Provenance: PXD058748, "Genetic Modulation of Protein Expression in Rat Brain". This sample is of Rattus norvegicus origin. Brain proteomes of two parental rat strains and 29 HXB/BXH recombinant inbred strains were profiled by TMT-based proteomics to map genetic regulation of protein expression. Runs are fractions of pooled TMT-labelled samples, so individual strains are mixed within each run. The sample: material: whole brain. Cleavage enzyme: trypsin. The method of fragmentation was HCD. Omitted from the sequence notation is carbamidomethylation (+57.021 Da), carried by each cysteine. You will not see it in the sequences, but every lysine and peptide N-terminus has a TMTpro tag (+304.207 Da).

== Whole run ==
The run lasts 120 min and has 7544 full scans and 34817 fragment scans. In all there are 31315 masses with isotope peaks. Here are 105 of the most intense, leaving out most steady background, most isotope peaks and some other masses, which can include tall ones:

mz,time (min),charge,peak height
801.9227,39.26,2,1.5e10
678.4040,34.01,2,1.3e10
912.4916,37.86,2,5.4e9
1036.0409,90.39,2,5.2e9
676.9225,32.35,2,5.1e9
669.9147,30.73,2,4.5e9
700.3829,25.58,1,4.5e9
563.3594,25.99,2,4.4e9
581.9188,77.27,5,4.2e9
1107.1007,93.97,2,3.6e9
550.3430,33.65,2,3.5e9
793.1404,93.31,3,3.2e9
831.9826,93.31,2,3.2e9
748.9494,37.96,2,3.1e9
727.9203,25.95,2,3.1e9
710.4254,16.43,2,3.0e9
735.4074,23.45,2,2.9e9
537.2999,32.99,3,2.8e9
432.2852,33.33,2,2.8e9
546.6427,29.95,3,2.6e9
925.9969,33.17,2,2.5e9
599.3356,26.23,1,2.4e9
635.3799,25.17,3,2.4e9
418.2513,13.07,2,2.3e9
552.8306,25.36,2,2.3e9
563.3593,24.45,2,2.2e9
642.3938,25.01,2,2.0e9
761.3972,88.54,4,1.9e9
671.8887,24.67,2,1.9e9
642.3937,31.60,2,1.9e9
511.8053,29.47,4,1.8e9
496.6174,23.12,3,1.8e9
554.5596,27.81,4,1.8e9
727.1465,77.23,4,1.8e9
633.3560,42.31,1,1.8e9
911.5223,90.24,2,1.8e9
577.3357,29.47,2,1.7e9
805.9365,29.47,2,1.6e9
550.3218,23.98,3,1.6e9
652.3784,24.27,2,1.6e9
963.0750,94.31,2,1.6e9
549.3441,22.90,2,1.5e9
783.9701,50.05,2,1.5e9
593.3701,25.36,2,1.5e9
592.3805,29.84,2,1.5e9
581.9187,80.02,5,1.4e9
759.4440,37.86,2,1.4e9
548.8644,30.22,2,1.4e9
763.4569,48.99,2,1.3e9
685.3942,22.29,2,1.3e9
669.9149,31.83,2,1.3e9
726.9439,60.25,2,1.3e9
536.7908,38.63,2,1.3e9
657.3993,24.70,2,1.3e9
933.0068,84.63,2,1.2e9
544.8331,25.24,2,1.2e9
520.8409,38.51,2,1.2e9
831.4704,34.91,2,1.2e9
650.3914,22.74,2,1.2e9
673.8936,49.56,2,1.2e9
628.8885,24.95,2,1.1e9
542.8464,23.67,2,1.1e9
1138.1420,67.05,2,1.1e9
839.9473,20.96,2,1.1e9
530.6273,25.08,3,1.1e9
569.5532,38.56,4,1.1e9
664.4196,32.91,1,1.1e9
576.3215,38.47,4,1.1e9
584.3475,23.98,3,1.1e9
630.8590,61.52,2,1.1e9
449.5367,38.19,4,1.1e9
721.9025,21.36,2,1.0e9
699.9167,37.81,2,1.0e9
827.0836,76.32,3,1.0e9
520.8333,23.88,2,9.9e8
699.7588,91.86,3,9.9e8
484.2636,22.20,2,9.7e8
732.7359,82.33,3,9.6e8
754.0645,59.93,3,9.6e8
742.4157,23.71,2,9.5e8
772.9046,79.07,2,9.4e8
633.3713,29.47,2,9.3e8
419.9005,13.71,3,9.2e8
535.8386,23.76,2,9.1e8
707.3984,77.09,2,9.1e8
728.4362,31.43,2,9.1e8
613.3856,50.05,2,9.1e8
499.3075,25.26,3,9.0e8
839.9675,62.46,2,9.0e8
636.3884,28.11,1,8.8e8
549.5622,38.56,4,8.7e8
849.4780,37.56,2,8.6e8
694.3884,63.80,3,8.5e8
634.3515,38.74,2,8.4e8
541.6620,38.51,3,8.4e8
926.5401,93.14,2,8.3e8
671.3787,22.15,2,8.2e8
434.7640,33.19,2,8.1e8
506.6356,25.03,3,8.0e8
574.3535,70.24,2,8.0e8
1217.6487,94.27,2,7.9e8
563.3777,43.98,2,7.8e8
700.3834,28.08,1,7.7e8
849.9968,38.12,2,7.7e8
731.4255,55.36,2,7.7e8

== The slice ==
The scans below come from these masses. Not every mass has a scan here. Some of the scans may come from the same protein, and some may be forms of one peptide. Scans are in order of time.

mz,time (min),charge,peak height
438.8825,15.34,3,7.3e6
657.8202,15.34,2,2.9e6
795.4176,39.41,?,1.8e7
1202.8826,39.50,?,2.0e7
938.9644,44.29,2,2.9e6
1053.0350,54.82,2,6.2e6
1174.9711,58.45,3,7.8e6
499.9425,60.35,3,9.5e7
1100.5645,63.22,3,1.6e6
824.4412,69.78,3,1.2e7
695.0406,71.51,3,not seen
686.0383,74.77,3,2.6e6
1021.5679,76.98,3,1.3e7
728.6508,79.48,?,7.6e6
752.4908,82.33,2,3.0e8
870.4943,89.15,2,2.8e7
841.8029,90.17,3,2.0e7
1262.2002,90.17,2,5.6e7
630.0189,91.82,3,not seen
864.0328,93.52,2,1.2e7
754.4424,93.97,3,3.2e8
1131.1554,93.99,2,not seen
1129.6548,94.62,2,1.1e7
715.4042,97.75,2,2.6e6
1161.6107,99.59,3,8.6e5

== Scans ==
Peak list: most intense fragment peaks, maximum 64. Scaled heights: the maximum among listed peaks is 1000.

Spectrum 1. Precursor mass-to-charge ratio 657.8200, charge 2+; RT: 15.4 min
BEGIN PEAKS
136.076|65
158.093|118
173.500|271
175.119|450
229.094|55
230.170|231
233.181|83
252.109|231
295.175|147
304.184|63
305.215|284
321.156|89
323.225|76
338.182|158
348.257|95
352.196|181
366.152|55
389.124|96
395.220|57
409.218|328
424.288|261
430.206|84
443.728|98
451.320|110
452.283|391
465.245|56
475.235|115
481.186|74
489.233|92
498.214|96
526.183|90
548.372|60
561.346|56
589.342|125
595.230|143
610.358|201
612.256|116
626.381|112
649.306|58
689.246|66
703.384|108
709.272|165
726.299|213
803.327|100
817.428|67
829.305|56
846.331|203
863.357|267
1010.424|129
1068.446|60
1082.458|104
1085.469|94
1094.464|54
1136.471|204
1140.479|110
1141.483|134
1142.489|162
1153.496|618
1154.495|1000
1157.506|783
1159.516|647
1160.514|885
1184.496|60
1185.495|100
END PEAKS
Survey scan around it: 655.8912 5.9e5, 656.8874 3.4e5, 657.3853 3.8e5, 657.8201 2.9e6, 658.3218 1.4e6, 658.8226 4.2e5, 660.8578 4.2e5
Peptide call: FHNNCYR (99%)
Assignments:
136.076: imm. Y
158.093: y(1)-NH3
175.119: y(1)
305.215: cleaved tag
321.156: y(2)-NH3
338.182: y(2)
366.152: int. HNN
389.124: int. NNC
409.218: b(4)^2+
424.288: a(1)
452.283: b(1)
481.186: y(3)-NH3
489.233: b(5)^2+
498.214: y(3)
526.183: int. HNNC
561.346: a(2)
589.342: b(2)
595.230: y(4)-NH3
612.256: y(4)
649.306: precursor-NH3^2+
703.384: b(3)
709.272: y(5)-NH3
726.299: y(5)
817.428: b(4)
846.331: y(6)-NH3
863.357: y(6)

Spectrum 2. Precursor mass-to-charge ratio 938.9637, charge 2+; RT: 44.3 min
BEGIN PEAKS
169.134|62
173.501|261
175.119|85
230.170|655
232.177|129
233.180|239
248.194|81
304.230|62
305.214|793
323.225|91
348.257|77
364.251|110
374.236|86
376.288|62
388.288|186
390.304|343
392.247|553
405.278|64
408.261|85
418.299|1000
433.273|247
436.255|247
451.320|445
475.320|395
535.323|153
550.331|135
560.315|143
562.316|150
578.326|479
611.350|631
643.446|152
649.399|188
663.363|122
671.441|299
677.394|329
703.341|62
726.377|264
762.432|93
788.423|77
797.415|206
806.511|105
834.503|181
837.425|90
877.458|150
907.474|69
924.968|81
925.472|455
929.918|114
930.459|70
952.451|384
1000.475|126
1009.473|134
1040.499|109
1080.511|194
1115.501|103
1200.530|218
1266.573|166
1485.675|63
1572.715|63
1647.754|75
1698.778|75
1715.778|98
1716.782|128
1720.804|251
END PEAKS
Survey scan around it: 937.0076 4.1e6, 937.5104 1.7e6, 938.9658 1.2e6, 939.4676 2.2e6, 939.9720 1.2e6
Peptide call: SWVCDGAADCK (99%)
Assignments:
305.214: cleaved tag
364.251: a(1)
392.247: b(1)
451.320: y(1)
550.331: a(2)
560.315: b(2)-H2O
578.326: b(2)
611.350: y(2)
649.399: a(3)
677.394: b(3)
726.377: y(3)
797.415: y(4)
837.425: b(4)
925.472: y(6)
952.451: b(5)
1009.473: b(6)
1040.499: y(7)
1080.511: b(7)
1200.530: y(8)
1266.573: b(9)
1485.675: y(10)

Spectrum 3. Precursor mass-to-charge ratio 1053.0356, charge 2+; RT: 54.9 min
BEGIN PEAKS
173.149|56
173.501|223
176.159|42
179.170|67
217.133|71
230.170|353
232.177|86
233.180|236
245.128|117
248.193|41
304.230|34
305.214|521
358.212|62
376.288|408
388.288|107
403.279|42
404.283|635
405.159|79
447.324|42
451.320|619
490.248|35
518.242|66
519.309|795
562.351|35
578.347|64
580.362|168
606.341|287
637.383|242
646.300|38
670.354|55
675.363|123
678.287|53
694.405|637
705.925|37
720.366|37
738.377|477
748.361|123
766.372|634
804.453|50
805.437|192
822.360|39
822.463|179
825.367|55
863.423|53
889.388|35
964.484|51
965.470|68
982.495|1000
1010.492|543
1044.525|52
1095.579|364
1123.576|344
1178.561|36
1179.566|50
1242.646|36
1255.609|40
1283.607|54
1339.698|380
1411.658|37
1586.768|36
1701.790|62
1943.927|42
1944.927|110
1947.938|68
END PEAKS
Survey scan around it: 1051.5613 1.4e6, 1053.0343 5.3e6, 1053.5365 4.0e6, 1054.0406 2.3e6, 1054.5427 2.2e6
Peptide call: VDSCPFICQGGEK (99%)
Assignments:
217.133: int. PF-CO
245.128: int. PF
305.214: cleaved tag
358.212: int. PFI
376.288: a(1)
404.283: b(1)
405.159: int. CPF
451.320: y(1)
518.242: int. CPFI
519.309: b(2)
562.351: y(2)-H2O
578.347: a(3)
580.362: y(2)
606.341: b(3)
637.383: y(3)
646.300: int. PFICQ
670.354: y(9)^2+
694.405: y(4)
738.377: a(4)
748.361: b(4)-H2O
766.372: b(4)
804.453: y(5)-H2O
805.437: y(5)-NH3
822.463: y(5)
863.423: b(5)
964.484: y(6)-H2O
965.470: y(6)-NH3
982.495: y(6)
1010.492: b(6)
1044.525: precursor-NH3^2+
1095.579: y(7)
1123.576: b(7)
1242.646: y(8)
1255.609: a(8)
1283.607: b(8)
1339.698: y(9)
1411.658: b(9)
1586.768: y(11)
1701.790: y(12)

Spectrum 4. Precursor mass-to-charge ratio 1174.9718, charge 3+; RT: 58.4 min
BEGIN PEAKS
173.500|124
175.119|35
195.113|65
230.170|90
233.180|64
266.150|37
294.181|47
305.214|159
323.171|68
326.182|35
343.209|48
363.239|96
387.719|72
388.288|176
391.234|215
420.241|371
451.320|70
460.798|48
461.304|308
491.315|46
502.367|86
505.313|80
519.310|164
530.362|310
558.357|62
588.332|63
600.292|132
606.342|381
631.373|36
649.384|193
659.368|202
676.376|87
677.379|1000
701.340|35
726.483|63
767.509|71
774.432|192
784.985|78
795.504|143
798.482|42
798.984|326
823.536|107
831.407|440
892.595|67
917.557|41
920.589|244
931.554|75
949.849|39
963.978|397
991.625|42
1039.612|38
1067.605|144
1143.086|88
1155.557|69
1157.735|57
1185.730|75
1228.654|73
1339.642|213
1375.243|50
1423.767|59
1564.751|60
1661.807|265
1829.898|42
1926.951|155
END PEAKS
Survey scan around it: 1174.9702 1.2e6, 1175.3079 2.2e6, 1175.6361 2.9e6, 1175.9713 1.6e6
Peptide call: DVSAPPPVPKPPAPPQPSPQTQTPCPAR (99%)
Assignments:
175.119: y(1)
195.113: int. PP
266.150: int. APP
294.181: int. PPV
305.214: cleaved tag
323.171: int. PPQ
326.182: y(3)-NH3
343.209: y(3)
391.234: int. PPPV
420.241: b(1)
491.315: a(2)
502.367: int. PK-CO
519.310: b(2)
530.362: int. PK
588.332: b(3)-H2O
600.292: y(5)
606.342: b(3)
649.384: a(4)
659.368: b(4)-H2O
677.379: b(4)
701.340: y(6)
726.483: int. PVPK
774.432: b(5)
795.504: int. PKPPA
798.984: b(10)^2+
823.536: int. PPVPK
831.407: y(15)^2+
920.589: int. PPPVPK
931.554: b(13)^2+
963.978: y(18)^2+
1039.612: a(8)
1067.605: b(8)
1155.557: y(10)
1228.654: y(20)^2+
1339.642: y(12)
1375.243: y(23)^2+
1423.767: y(24)^2+
1564.751: y(14)
1661.807: y(15)
1829.898: y(17)
1926.951: y(18)

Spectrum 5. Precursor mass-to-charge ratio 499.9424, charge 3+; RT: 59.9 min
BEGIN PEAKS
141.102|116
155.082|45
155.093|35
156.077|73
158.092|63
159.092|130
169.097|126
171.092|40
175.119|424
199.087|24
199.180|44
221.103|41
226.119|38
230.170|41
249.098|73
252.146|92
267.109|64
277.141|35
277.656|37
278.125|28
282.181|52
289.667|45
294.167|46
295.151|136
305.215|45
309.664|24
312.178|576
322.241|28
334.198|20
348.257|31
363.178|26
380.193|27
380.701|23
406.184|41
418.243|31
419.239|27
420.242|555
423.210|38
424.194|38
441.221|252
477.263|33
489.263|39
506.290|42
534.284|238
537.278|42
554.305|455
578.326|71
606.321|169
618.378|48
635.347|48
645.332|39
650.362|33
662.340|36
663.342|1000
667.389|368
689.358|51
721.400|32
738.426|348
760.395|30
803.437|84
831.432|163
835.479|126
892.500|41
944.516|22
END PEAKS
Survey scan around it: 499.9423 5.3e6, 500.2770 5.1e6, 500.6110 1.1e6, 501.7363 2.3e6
Peptide call: DWGPALLEHR (99%)
Assignments:
141.102: int. PA-CO
155.082: int. GP
158.092: y(1)-NH3
159.092: imm. W
169.097: int. PA
175.119: y(1)
226.119: int. GPA
249.098: int. EH-H2O
267.109: int. EH
277.656: y(4)^2+
282.181: int. PAL
294.167: y(2)-H2O
295.151: y(2)-NH3
305.215: cleaved tag
312.178: y(2)
334.198: y(5)^2+
380.193: int. LEH
418.243: y(7)^2+
420.242: b(1)
423.210: y(3)-H2O
424.194: y(3)-NH3
441.221: y(3)
537.278: y(4)-NH3
554.305: y(4)
578.326: a(2)
606.321: b(2)
635.347: a(3)
645.332: b(3)-H2O
650.362: y(5)-NH3
663.342: b(3)
667.389: y(5)
721.400: y(6)-NH3
738.426: y(6)
760.395: b(4)
803.437: a(5)
831.432: b(5)
835.479: y(7)
892.500: y(8)
944.516: b(6)

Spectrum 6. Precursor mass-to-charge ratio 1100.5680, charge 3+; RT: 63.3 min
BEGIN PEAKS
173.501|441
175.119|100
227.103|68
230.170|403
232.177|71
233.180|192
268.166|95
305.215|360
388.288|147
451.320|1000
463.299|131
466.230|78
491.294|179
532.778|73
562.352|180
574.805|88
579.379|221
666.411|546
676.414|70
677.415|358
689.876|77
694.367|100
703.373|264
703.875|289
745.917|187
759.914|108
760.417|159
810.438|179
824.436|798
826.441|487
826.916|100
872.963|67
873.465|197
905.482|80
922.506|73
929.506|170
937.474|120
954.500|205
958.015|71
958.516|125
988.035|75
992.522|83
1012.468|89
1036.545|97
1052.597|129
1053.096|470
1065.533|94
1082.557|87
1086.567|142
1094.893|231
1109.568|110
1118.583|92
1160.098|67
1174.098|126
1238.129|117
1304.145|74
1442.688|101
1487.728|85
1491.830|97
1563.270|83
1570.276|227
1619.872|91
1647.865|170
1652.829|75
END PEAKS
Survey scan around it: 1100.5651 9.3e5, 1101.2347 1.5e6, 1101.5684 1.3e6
Peptide call: WSSTRPEVASIEPLGSSEQQCSQK (99%)
Assignments:
227.103: int. PE
268.166: int. PLG
305.215: cleaved tag
451.320: y(1)
463.299: a(1)
491.294: b(1)
532.778: y(6)-H2O^2+
562.352: y(2)-NH3
574.805: b(7)^2+
579.379: y(2)
666.411: y(3)
694.367: b(10)-H2O^2+
703.373: b(10)^2+
703.875: b(10)^2+ iso1
759.914: b(11)^2+
760.417: b(11)^2+ iso1
824.436: b(12)^2+
826.441: y(4)
826.916: y(12)^2+
872.963: b(13)^2+
905.482: b(5)-NH3
922.506: b(5)
929.506: b(14)^2+
937.474: y(5)-NH3
954.500: y(5)
958.015: b(15)^2+
958.516: b(15)^2+ iso1
992.522: b(16)-H2O^2+
1065.533: y(6)-NH3
1082.557: y(6)
1094.893: precursor-NH3^3+
1109.568: b(18)^2+
1442.688: y(10)
1619.872: a(12)
1647.865: b(12)
1652.829: y(12)

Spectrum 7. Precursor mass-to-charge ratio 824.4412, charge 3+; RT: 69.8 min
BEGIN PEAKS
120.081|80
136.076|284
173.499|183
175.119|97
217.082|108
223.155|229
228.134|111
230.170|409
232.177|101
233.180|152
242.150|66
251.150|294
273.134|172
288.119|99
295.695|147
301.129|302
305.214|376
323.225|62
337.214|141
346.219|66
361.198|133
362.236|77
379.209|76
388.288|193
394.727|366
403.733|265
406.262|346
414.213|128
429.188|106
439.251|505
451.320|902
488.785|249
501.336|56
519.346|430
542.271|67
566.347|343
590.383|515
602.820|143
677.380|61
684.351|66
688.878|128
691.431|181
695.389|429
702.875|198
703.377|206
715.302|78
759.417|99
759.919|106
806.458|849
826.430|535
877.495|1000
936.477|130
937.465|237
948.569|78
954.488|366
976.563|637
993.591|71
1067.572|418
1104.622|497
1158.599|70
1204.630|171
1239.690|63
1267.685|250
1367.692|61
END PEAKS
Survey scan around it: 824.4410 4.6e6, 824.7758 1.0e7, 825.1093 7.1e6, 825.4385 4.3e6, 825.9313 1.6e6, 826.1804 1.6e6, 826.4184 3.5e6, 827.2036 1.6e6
Peptide call: TLATDAVQYHLQMEDK (99%)
Assignments:
136.076: imm. Y
217.082: int. TD
223.155: int. HL-CO
228.134: int. VQ
242.150: int. LQ
251.150: int. HL
273.134: int. YH-CO
288.119: int. ATD
301.129: int. YH
305.214: cleaved tag
379.209: int. HLQ
406.262: b(1)
414.213: int. YHL
429.188: int. QYH
451.320: y(1)
501.336: b(2)-H2O
519.346: b(2)
542.271: int. QYHL
566.347: y(2)
590.383: b(3)
602.820: y(7)^2+
677.380: y(3)-H2O
684.351: y(8)^2+
691.431: b(4)
695.389: y(3)
702.875: b(10)^2+
703.377: b(10)^2+ iso1
759.417: b(11)^2+
759.919: b(11)^2+ iso1
806.458: b(5)
826.430: y(4)
877.495: b(6)
936.477: y(5)-H2O
937.465: y(5)-NH3
948.569: a(7)
954.488: y(5)
976.563: b(7)
1067.572: y(6)
1104.622: b(8)
1204.630: y(7)
1239.690: a(9)
1267.685: b(9)
1367.692: y(8)

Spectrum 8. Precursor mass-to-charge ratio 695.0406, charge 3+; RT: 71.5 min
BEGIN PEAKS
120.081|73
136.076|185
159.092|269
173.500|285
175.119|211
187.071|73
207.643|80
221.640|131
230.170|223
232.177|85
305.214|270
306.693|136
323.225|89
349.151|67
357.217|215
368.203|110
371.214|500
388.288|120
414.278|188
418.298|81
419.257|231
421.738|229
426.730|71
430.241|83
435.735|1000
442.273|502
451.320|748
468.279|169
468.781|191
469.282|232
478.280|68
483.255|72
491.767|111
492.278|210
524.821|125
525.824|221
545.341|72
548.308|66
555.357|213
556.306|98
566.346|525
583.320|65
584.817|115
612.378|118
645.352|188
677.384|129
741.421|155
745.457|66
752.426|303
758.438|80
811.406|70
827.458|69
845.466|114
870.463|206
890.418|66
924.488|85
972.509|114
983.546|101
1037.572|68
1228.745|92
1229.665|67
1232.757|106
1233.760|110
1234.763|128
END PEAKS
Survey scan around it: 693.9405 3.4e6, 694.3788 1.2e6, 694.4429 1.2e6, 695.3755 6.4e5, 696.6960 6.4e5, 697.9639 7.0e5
Peptide call: HLGEELQGYWDK (99%)
Assignments:
136.076: imm. Y
159.092: imm. W
187.071: int. GE
221.640: b(1)^2+
305.214: cleaved tag
306.693: b(3)^2+
349.151: int. QGY
368.203: y(3)-NH3^2+
371.214: b(4)^2+
414.278: a(1)
426.730: b(5)-H2O^2+
435.735: b(5)^2+
442.273: b(1)
451.320: y(1)
492.278: b(6)^2+
555.357: b(2)
556.306: b(7)^2+
566.346: y(2)
584.817: b(8)^2+
612.378: b(3)
741.421: b(4)
752.426: y(3)
870.463: b(5)
972.509: y(5)
983.546: b(6)

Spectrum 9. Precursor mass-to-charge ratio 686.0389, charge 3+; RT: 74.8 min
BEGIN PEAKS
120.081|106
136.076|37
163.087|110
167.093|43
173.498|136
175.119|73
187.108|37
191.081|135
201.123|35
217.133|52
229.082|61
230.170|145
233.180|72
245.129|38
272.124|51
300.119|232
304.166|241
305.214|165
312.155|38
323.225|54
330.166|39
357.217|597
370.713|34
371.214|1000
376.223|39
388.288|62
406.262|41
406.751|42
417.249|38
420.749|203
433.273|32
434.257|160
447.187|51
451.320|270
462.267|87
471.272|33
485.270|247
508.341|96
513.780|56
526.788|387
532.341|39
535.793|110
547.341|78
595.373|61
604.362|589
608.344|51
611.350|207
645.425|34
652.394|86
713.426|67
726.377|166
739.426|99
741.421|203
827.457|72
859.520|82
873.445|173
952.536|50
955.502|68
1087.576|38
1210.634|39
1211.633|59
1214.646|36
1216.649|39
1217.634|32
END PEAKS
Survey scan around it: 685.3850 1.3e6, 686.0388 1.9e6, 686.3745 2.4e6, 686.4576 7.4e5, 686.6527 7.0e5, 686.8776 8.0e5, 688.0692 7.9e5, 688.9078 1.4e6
Peptide call: ELGHVETIFDCK (99%)
Assignments:
120.081: imm. F
305.214: cleaved tag
312.155: int. VET-H2O
330.166: int. VET
371.214: b(4)^2+
406.262: a(1)
420.749: b(5)^2+
434.257: b(1)
451.320: y(1)
485.270: b(6)^2+
526.788: b(7)-H2O^2+
535.793: b(7)^2+
547.341: b(2)
604.362: b(3)
611.350: y(2)
713.426: a(4)
726.377: y(3)
741.421: b(4)
873.445: y(4)
1087.576: y(6)

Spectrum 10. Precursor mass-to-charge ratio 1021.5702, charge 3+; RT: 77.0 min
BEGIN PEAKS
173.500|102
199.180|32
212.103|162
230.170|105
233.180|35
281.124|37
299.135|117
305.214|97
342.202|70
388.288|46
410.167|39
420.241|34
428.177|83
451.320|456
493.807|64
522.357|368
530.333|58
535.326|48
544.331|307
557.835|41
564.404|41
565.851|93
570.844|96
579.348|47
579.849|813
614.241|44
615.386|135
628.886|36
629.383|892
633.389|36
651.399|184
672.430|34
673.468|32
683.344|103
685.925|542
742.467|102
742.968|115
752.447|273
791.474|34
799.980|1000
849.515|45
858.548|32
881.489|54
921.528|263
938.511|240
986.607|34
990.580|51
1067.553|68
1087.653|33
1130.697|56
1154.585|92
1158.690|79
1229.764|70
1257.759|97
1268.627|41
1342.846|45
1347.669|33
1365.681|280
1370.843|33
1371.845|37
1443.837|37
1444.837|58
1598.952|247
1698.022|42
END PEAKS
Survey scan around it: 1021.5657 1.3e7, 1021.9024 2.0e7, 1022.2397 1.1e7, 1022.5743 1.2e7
Peptide call: RLVGQGATAVLLDVPNSEGETEAK (99%)
Assignments:
212.103: int. PN
281.124: int. PNS-H2O
299.135: int. PNS
305.214: cleaved tag
342.202: int. LLD
428.177: int. PNSE
451.320: y(1)
493.807: b(7)^2+
522.357: y(2)
535.326: b(8)-H2O^2+
544.331: b(8)^2+
570.844: b(9)-H2O^2+
579.849: b(9)^2+
614.241: int. PNSEGE
629.383: b(10)^2+
633.389: y(3)-H2O
651.399: y(3)
673.468: b(3)
683.344: y(10)^2+
685.925: b(11)^2+
742.467: b(12)^2+
742.968: b(12)^2+ iso1
752.447: y(4)
791.474: b(13)-NH3^2+
799.980: b(13)^2+
849.515: b(14)^2+
858.548: b(5)
881.489: y(5)
938.511: y(6)
986.607: b(7)
1067.553: y(7)
1087.653: b(8)
1130.697: a(9)
1154.585: y(8)
1158.690: b(9)
1229.764: a(10)
1257.759: b(10)
1268.627: y(9)
1342.846: a(11)
1347.669: y(10)-H2O
1365.681: y(10)
1370.843: b(11)
1371.845: b(11) iso1
1598.952: b(13)
1698.022: b(14)

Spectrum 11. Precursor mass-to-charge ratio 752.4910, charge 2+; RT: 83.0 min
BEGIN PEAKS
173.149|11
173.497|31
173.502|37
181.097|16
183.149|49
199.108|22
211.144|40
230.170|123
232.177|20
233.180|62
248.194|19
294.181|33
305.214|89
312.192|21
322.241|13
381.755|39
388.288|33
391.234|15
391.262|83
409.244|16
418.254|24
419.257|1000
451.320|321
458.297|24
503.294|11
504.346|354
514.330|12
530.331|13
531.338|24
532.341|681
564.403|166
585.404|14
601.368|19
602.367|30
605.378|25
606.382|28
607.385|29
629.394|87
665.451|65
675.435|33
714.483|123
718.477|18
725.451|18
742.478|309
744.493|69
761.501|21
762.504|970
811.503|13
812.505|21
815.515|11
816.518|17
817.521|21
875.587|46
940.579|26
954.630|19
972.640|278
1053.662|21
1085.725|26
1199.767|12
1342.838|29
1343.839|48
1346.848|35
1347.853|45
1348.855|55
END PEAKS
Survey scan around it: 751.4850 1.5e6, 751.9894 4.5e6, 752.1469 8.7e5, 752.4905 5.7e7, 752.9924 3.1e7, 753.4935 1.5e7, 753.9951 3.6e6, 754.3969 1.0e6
Peptide call: NIPIPTLK (99%)
Assignments:
181.097: int. PT-H2O
183.149: int. IP-CO
199.108: int. PT
211.144: int. IP
294.181: int. IPT-H2O
305.214: cleaved tag
312.192: int. IPT
381.755: y(4)^2+
391.262: a(1)
409.244: int. PIPT
419.257: b(1)
451.320: y(1)
504.346: a(2)
514.330: b(2)-H2O
532.341: b(2)
564.403: y(2)
629.394: b(3)
665.451: y(3)
714.483: a(4)
725.451: b(4)-NH3
742.478: b(4)
744.493: y(4)-H2O
762.504: y(4)
875.587: y(5)
940.579: b(6)
954.630: y(6)-H2O
972.640: y(6)
1053.662: b(7)
1085.725: y(7)

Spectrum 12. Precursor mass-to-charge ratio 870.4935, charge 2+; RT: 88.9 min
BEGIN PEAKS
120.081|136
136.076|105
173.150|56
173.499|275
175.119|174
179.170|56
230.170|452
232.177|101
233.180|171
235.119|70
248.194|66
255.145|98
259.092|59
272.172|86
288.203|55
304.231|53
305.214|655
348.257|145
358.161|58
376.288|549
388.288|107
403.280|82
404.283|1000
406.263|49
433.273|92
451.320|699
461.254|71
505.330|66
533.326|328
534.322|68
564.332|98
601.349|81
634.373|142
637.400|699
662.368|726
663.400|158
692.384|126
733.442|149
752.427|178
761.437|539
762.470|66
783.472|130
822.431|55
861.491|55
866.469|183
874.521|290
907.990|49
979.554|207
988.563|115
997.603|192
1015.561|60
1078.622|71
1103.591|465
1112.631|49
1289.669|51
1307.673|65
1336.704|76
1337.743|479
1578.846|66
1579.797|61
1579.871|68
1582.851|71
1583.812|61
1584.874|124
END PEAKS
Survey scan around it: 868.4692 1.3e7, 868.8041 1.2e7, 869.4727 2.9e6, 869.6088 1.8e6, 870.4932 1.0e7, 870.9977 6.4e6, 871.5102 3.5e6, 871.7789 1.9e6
Peptide call: VEEVLNDWK (99%)
Assignments:
259.092: int. EE
305.214: cleaved tag
358.161: int. EEV
376.288: a(1)
404.283: b(1)
451.320: y(1)
505.330: a(2)
533.326: b(2)
634.373: a(3)
637.400: y(2)
662.368: b(3)
733.442: a(4)
752.427: y(3)
761.437: b(4)
861.491: precursor-H2O^2+
866.469: y(4)
874.521: b(5)
979.554: y(5)
988.563: b(6)
1078.622: y(6)
1103.591: b(7)
1289.669: b(8)
1336.704: y(8)

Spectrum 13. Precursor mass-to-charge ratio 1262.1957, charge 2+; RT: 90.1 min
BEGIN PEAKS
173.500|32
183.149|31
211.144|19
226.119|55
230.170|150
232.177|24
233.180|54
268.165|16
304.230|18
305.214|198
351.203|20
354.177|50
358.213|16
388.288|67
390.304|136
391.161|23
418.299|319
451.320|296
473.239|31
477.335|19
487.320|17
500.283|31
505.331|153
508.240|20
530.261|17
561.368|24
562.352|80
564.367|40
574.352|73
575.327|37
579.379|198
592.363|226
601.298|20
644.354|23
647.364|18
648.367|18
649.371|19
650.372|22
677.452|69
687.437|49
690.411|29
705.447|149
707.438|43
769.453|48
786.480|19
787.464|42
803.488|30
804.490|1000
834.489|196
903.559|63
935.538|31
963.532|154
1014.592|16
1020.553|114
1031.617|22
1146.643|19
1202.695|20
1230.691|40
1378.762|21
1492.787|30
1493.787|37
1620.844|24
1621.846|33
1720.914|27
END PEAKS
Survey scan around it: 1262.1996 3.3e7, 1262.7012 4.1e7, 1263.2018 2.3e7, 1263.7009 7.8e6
Peptide call: LSSIEEGPLFDQVPQQK (99%)
Assignments:
183.149: int. PL-CO
211.144: int. PL
226.119: int. PQ
268.165: int. GPL
305.214: cleaved tag
354.177: int. PQQ
358.213: int. PLF
390.304: a(1)
391.161: int. FDQ
418.299: b(1)
451.320: y(1)
473.239: int. PLFD
477.335: a(2)
487.320: b(2)-H2O
505.331: b(2)
561.368: y(2)-H2O
562.352: y(2)-NH3
564.367: a(3)
574.352: b(3)-H2O
579.379: y(2)
592.363: b(3)
601.298: int. PLFDQ
647.364: y(8)^2+
677.452: a(4)
687.437: b(4)-H2O
690.411: y(3)-NH3
705.447: b(4)
707.438: y(3)
786.480: y(4)-H2O
787.464: y(4)-NH3
804.490: y(4)
834.489: b(5)
903.559: y(5)
935.538: a(6)
963.532: b(6)
1014.592: y(6)-NH3
1020.553: b(7)
1031.617: y(6)
1146.643: y(7)
1202.695: a(9)
1230.691: b(9)
1492.787: b(11)
1493.787: b(11) iso1
1620.844: b(12)
1621.846: b(12) iso1

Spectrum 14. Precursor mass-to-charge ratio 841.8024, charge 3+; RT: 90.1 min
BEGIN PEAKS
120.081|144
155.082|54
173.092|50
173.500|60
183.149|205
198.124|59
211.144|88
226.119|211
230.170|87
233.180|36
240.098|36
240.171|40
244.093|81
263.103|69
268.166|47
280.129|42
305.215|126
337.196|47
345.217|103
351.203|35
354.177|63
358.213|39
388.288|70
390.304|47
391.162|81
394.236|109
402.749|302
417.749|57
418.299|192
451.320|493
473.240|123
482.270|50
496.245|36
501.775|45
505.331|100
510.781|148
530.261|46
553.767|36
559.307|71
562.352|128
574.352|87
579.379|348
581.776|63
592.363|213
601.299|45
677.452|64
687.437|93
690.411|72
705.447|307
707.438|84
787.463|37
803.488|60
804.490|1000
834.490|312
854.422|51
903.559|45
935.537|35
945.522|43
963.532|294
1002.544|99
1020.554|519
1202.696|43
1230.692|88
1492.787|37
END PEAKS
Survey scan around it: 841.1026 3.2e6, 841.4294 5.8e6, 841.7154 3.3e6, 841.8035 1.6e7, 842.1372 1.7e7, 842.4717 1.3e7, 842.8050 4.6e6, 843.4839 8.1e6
The same neutral mass as scan 13, in a different charge state and at about the same time. Shared peaks include that scan's b(7), b(9), b(11), y(1), y(2), y(3), y(4) and y(5).
Peptide call: LSSIEEGPLFDQVPQQK (99%)
Assignments:
120.081: imm. F
155.082: int. GP
183.149: int. PL-CO
198.124: int. PQ-CO
211.144: int. PL
226.119: int. PQ
244.093: int. DQ
263.103: int. FD
268.166: int. GPL
305.215: cleaved tag
354.177: int. PQQ
358.213: int. PLF
390.304: a(1)
391.162: int. FDQ
394.236: y(4)-NH3^2+
402.749: y(4)^2+
418.299: b(1)
451.320: y(1)
473.240: int. PLFD
505.331: b(2)
562.352: y(2)-NH3
574.352: b(3)-H2O
579.379: y(2)
592.363: b(3)
601.299: int. PLFDQ
677.452: a(4)
687.437: b(4)-H2O
690.411: y(3)-NH3
705.447: b(4)
707.438: y(3)
787.463: y(4)-NH3
804.490: y(4)
834.490: b(5)
903.559: y(5)
935.537: a(6)
945.522: b(6)-H2O
963.532: b(6)
1002.544: b(7)-H2O
1020.554: b(7)
1202.696: a(9)
1230.692: b(9)
1492.787: b(11)

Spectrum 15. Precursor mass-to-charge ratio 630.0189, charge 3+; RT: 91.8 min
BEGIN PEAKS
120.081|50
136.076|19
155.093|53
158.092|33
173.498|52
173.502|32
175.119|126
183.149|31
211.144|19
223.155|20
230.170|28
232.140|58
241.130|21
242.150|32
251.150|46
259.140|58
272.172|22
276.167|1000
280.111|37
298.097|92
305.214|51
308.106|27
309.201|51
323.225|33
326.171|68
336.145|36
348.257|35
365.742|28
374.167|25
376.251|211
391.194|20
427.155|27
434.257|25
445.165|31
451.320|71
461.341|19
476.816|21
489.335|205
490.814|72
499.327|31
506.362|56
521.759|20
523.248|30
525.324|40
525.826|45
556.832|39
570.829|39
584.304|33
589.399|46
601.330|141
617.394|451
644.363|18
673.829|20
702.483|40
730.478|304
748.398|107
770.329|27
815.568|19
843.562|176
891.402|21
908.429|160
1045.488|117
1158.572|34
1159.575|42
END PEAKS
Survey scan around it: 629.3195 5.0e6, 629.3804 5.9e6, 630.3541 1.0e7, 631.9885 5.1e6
Peptide call: ALQLLHCFPLDTR (99%)
Assignments:
120.081: imm. F
158.092: y(1)-NH3
175.119: y(1)
183.149: int. PL-CO
211.144: int. PL
223.155: int. LH-CO
242.150: int. LQ
251.150: int. LH
259.140: y(2)-NH3
276.167: y(2)
280.111: int. CF-CO
298.097: int. HC
305.214: cleaved tag
308.106: int. CF
326.171: int. PLD
348.257: a(1)
374.167: y(3)-NH3
376.251: b(1)
391.194: y(3)
445.165: int. HCF
461.341: a(2)
489.335: b(2)
490.814: b(6)^2+
523.248: y(8)^2+
570.829: b(7)^2+
584.304: y(5)-NH3
589.399: a(3)
601.330: y(5)
617.394: b(3)
644.363: b(8)^2+
702.483: a(4)
730.478: b(4)
748.398: y(6)
815.568: a(5)
843.562: b(5)
891.402: y(7)-NH3
908.429: y(7)
1045.488: y(8)
1158.572: y(9)
1159.575: y(9) iso1

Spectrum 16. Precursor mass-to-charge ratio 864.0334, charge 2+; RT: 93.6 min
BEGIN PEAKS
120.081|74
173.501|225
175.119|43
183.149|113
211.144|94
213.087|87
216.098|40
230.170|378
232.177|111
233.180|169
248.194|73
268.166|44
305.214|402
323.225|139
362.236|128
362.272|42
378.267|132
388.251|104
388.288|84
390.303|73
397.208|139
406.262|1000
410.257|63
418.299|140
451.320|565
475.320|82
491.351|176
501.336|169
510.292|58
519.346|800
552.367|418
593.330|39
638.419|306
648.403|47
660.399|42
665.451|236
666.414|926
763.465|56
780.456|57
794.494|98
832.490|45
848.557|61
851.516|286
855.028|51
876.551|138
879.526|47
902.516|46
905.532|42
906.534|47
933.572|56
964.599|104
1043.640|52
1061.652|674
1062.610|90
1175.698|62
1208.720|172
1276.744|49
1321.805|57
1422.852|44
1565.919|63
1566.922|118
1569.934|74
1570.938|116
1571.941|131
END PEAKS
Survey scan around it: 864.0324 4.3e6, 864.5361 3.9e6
Peptide call: TIFPLGELTK (99%)
Assignments:
120.081: imm. F
183.149: int. PL-CO
211.144: int. PL
268.166: int. PLG
305.214: cleaved tag
378.267: a(1)
397.208: int. PLGE
406.262: b(1)
451.320: y(1)
491.351: a(2)
501.336: b(2)-H2O
510.292: int. PLGEL
519.346: b(2)
552.367: y(2)
638.419: a(3)
648.403: b(3)-H2O
665.451: y(3)
666.414: b(3)
763.465: b(4)
794.494: y(4)
848.557: a(5)
851.516: y(5)
855.028: precursor-H2O^2+
876.551: b(5)
933.572: b(6)
964.599: y(6)
1043.640: y(7)-H2O
1061.652: y(7)
1062.610: b(7)
1175.698: b(8)
1208.720: y(8)
1276.744: b(9)
1321.805: y(9)

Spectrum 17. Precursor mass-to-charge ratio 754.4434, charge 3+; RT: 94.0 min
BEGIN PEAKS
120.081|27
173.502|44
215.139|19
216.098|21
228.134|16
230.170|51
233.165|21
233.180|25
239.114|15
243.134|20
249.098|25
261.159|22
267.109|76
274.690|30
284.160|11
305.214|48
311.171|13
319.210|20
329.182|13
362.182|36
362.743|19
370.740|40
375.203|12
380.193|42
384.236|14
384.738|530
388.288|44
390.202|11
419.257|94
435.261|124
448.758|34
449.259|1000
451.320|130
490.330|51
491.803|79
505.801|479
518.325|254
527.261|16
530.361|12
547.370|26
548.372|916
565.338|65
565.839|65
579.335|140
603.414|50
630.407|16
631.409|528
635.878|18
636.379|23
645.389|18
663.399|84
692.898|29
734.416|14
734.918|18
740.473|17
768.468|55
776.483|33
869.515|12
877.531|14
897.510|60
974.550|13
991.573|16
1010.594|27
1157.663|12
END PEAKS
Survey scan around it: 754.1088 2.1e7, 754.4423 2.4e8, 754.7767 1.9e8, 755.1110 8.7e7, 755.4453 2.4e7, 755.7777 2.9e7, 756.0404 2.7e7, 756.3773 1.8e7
Peptide call: NVIHELFLNTLDPK (99%)
Assignments:
120.081: imm. F
215.139: int. TL
216.098: int. NT
228.134: int. LN
233.165: int. LF-CO
239.114: int. HE-CO
243.134: int. EL
249.098: int. HE-H2O
261.159: int. LF
267.109: int. HE
274.690: y(2)^2+
305.214: cleaved tag
311.171: int. LNT-H2O
329.182: int. LNT
362.182: int. IHE-H2O
375.203: int. FLN
380.193: int. IHE
384.738: b(4)^2+
390.202: int. ELF
419.257: b(1)
449.259: b(5)^2+
451.320: y(1)
490.330: a(2)
505.801: b(6)^2+
518.325: b(2)
527.261: int. HELF
530.361: y(2)-H2O
548.372: y(2)
579.335: b(7)^2+
603.414: a(3)
631.409: b(3)
635.878: b(8)^2+
636.379: b(8)^2+ iso1
645.389: y(3)-H2O
663.399: y(3)
692.898: b(9)^2+
734.416: b(10)-H2O^2+
734.918: b(10)-H2O^2+ iso1
740.473: a(4)
768.468: b(4)
776.483: y(4)
869.515: a(5)
877.531: y(5)
897.510: b(5)
974.550: y(6)-NH3
991.573: y(6)
1010.594: b(6)
1157.663: b(7)

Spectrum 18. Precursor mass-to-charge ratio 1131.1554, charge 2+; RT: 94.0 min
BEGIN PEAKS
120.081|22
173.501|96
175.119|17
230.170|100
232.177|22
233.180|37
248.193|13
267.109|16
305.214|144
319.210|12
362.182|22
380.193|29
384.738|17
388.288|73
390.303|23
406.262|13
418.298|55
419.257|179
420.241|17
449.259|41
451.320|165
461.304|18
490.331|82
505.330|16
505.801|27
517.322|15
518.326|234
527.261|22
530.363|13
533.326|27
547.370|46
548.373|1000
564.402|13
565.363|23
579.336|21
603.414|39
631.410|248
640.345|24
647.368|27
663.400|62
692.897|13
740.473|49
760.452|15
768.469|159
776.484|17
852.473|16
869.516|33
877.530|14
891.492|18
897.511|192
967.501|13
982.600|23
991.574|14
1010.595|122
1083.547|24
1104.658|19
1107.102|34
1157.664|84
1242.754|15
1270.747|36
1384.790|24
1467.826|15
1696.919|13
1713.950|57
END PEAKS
Same neutral mass as scan 17, in a different charge state and at about the same time. Shared peaks include scan 17's b(7)^2+, b(9)^2+, y(1), y(2), y(3), y(4), y(5) and y(6).
Peptide call: NVIHELFLNTLDPK (99%)
Assignments:
120.081: imm. F
267.109: int. HE
305.214: cleaved tag
362.182: int. IHE-H2O
380.193: int. IHE
419.257: b(1)
451.320: y(1)
490.331: a(2)
518.326: b(2)
527.261: int. HELF
530.363: y(2)-H2O
548.373: y(2)
579.336: b(7)^2+
603.414: a(3)
631.410: b(3)
663.400: y(3)
692.897: b(9)^2+
740.473: a(4)
768.469: b(4)
776.484: y(4)
869.516: a(5)
877.530: y(5)
897.511: b(5)
982.600: a(6)
991.574: y(6)
1010.595: b(6)
1104.658: y(7)
1157.664: b(7)
1242.754: a(8)
1270.747: b(8)
1384.790: b(9)
1467.826: b(10)-H2O
1696.919: b(12)-NH3
1713.950: b(12)

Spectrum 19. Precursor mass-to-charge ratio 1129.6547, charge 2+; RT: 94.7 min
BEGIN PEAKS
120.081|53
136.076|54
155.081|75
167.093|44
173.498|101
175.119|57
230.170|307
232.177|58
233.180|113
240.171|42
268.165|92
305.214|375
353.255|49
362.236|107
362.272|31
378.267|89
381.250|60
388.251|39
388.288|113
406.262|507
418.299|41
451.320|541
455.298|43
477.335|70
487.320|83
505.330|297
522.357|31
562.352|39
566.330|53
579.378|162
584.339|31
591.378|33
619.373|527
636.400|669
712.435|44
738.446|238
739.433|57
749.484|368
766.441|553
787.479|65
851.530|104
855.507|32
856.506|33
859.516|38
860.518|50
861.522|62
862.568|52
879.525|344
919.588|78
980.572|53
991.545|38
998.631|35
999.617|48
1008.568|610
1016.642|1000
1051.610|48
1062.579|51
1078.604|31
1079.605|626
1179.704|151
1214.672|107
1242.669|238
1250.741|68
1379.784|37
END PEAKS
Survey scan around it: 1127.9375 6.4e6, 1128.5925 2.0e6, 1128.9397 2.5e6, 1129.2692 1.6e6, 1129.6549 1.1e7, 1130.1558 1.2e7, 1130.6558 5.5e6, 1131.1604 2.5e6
Peptide call: TVNFLEAYPGILGQK (99%)
Assignments:
120.081: imm. F
136.076: imm. Y
155.081: int. PG
268.165: int. PGI
305.214: cleaved tag
378.267: a(1)
381.250: int. PGIL
406.262: b(1)
451.320: y(1)
477.335: a(2)
487.320: b(2)-H2O
505.330: b(2)
562.352: y(2)-NH3
566.330: int. PGILGQ
579.378: y(2)
591.378: a(3)
619.373: b(3)
636.400: y(3)
738.446: a(4)
749.484: y(4)
766.441: b(4)
851.530: a(5)
861.522: b(5)-H2O
862.568: y(5)
879.525: b(5)
919.588: y(6)
980.572: a(6)
991.545: b(6)-NH3
999.617: y(7)-NH3
1008.568: b(6)
1016.642: y(7)
1051.610: a(7)
1062.579: b(7)-NH3
1079.605: b(7)
1179.704: y(8)
1214.672: a(8)
1242.669: b(8)
1250.741: y(9)
1379.784: y(10)

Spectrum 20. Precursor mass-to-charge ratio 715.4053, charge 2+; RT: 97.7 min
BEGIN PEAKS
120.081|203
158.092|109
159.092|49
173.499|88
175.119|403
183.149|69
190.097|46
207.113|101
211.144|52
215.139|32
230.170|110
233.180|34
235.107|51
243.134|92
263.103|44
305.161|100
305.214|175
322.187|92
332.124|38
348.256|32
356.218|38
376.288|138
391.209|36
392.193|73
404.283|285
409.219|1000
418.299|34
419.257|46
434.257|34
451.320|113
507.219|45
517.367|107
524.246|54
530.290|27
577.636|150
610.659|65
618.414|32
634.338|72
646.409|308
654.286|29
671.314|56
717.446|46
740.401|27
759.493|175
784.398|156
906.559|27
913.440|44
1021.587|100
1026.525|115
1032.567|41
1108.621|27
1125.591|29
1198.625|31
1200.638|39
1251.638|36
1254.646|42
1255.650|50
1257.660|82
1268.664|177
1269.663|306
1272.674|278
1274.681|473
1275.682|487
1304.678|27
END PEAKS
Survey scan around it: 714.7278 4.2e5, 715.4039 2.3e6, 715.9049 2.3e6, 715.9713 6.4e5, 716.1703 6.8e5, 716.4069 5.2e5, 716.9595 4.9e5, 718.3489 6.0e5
Peptide call: VLELFDSFR (99%)
Assignments:
120.081: imm. F
158.092: y(1)-NH3
175.119: y(1)
207.113: int. SF-CO
215.139: int. LE-CO
235.107: int. SF
243.134: int. LE
263.103: int. FD
305.161: y(2)-NH3
305.214: cleaved tag
322.187: y(2)
356.218: int. LEL
376.288: a(1)
391.209: y(3)-H2O
392.193: y(3)-NH3
404.283: b(1)
409.219: y(3)
507.219: y(4)-NH3
517.367: b(2)
524.246: y(4)
618.414: a(3)
646.409: b(3)
654.286: y(5)-NH3
671.314: y(5)
759.493: b(4)
784.398: y(6)
906.559: b(5)
913.440: y(7)
1021.587: b(6)
1026.525: y(8)
1108.621: b(7)

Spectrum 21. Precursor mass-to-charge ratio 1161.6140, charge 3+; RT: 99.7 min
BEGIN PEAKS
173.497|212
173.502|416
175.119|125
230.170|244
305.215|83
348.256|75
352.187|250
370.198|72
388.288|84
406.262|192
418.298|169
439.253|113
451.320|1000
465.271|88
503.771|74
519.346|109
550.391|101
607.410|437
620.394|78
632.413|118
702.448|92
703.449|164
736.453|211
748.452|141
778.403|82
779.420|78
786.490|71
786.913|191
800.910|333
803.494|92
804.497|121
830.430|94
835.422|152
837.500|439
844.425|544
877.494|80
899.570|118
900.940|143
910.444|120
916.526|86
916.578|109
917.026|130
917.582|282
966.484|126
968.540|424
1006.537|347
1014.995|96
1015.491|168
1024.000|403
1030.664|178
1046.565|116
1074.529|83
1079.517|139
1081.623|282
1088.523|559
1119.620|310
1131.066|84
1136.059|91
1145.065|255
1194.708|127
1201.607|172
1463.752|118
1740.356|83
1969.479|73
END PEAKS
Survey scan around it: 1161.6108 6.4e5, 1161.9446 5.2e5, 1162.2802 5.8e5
Peptide call: TLTQEEITENHSMLDELLLMTEGVK (99%)
Assignments:
305.215: cleaved tag
406.262: b(1)
451.320: y(1)
519.346: b(2)
550.391: y(2)
607.410: y(3)
620.394: b(3)
736.453: y(4)
748.452: b(4)
800.910: b(11)^2+
835.422: b(12)-H2O^2+
837.500: y(5)
844.425: b(12)^2+
877.494: b(5)
900.940: b(13)-H2O^2+
966.484: b(14)^2+
968.540: y(6)
1006.537: b(6)
1014.995: b(15)-H2O^2+
1015.491: b(15)-NH3^2+
1024.000: b(15)^2+
1079.517: b(16)-H2O^2+
1081.623: y(7)
1088.523: b(16)^2+
1119.620: b(7)
1136.059: b(17)-H2O^2+
1145.065: b(17)^2+
1194.708: y(8)
1201.607: b(18)^2+
1463.752: b(10)

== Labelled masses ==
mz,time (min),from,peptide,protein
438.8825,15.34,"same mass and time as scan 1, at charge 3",FHNNCYR,Slc6a9 (or a close relative)
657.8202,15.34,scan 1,FHNNCYR,Slc6a9 (or a close relative)
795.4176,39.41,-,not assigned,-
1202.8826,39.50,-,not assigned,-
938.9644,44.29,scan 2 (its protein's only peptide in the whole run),SWVCDGAADCK,Ldlr (rests on one peptide)
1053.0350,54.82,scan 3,VDSCPFICQGGEK,Map4
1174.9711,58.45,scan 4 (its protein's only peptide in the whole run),DVSAPPPVPKPPAPPQPSPQTQTPCPAR,Pdhx (rests on one peptide)
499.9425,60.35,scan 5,DWGPALLEHR,Slc6a9
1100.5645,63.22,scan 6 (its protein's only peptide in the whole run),WSSTRPEVASIEPLGSSEQQCSQK,Nup210 (rests on one peptide)
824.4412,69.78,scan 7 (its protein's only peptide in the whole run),TLATDAVQYHLQMEDK,Fndc3a (rests on one peptide)
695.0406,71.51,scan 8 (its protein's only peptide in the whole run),HLGEELQGYWDK,Abcc4 (rests on one peptide)
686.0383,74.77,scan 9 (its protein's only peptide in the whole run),ELGHVETIFDCK,Wdr17 (rests on one peptide)
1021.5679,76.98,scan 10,RLVGQGATAVLLDVPNSEGETEAK,Hsd17b10
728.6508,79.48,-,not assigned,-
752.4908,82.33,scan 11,NIPIPTLK,Tmod1 (or a close relative)
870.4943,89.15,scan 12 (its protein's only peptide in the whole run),VEEVLNDWK,Rab3gap1 (rests on one peptide)
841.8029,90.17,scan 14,LSSIEEGPLFDQVPQQK,Map4
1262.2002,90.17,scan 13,LSSIEEGPLFDQVPQQK,Map4
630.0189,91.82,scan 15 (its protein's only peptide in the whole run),ALQLLHCFPLDTR,Uba6 (rests on one peptide)
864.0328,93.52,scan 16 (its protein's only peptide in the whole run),TIFPLGELTK,Trmu (rests on one peptide)
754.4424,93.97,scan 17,NVIHELFLNTLDPK,Acot9
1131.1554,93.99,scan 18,NVIHELFLNTLDPK,Acot9
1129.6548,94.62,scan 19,TVNFLEAYPGILGQK,Acox3
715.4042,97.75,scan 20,VLELFDSFR,Sacs
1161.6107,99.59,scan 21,TLTQEEITENHSMLDELLLMTEGVK,Rasgrf1

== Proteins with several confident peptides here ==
- Scans 1 and 5: 2 peptides of Sodium- and chloride-dependent glycine transporter 1 (Slc6a9, P28572). These scans cover residues 320-326 and 585-594 of its 638 residues. 1 of the peptides could also come from a close relative.
- Scans 3, 13 and 14: 2 peptides of Microtubule-associated protein (Map4, A0A8I5ZRQ1). These scans cover residues 280-296 and 448-460 of its 904 residues.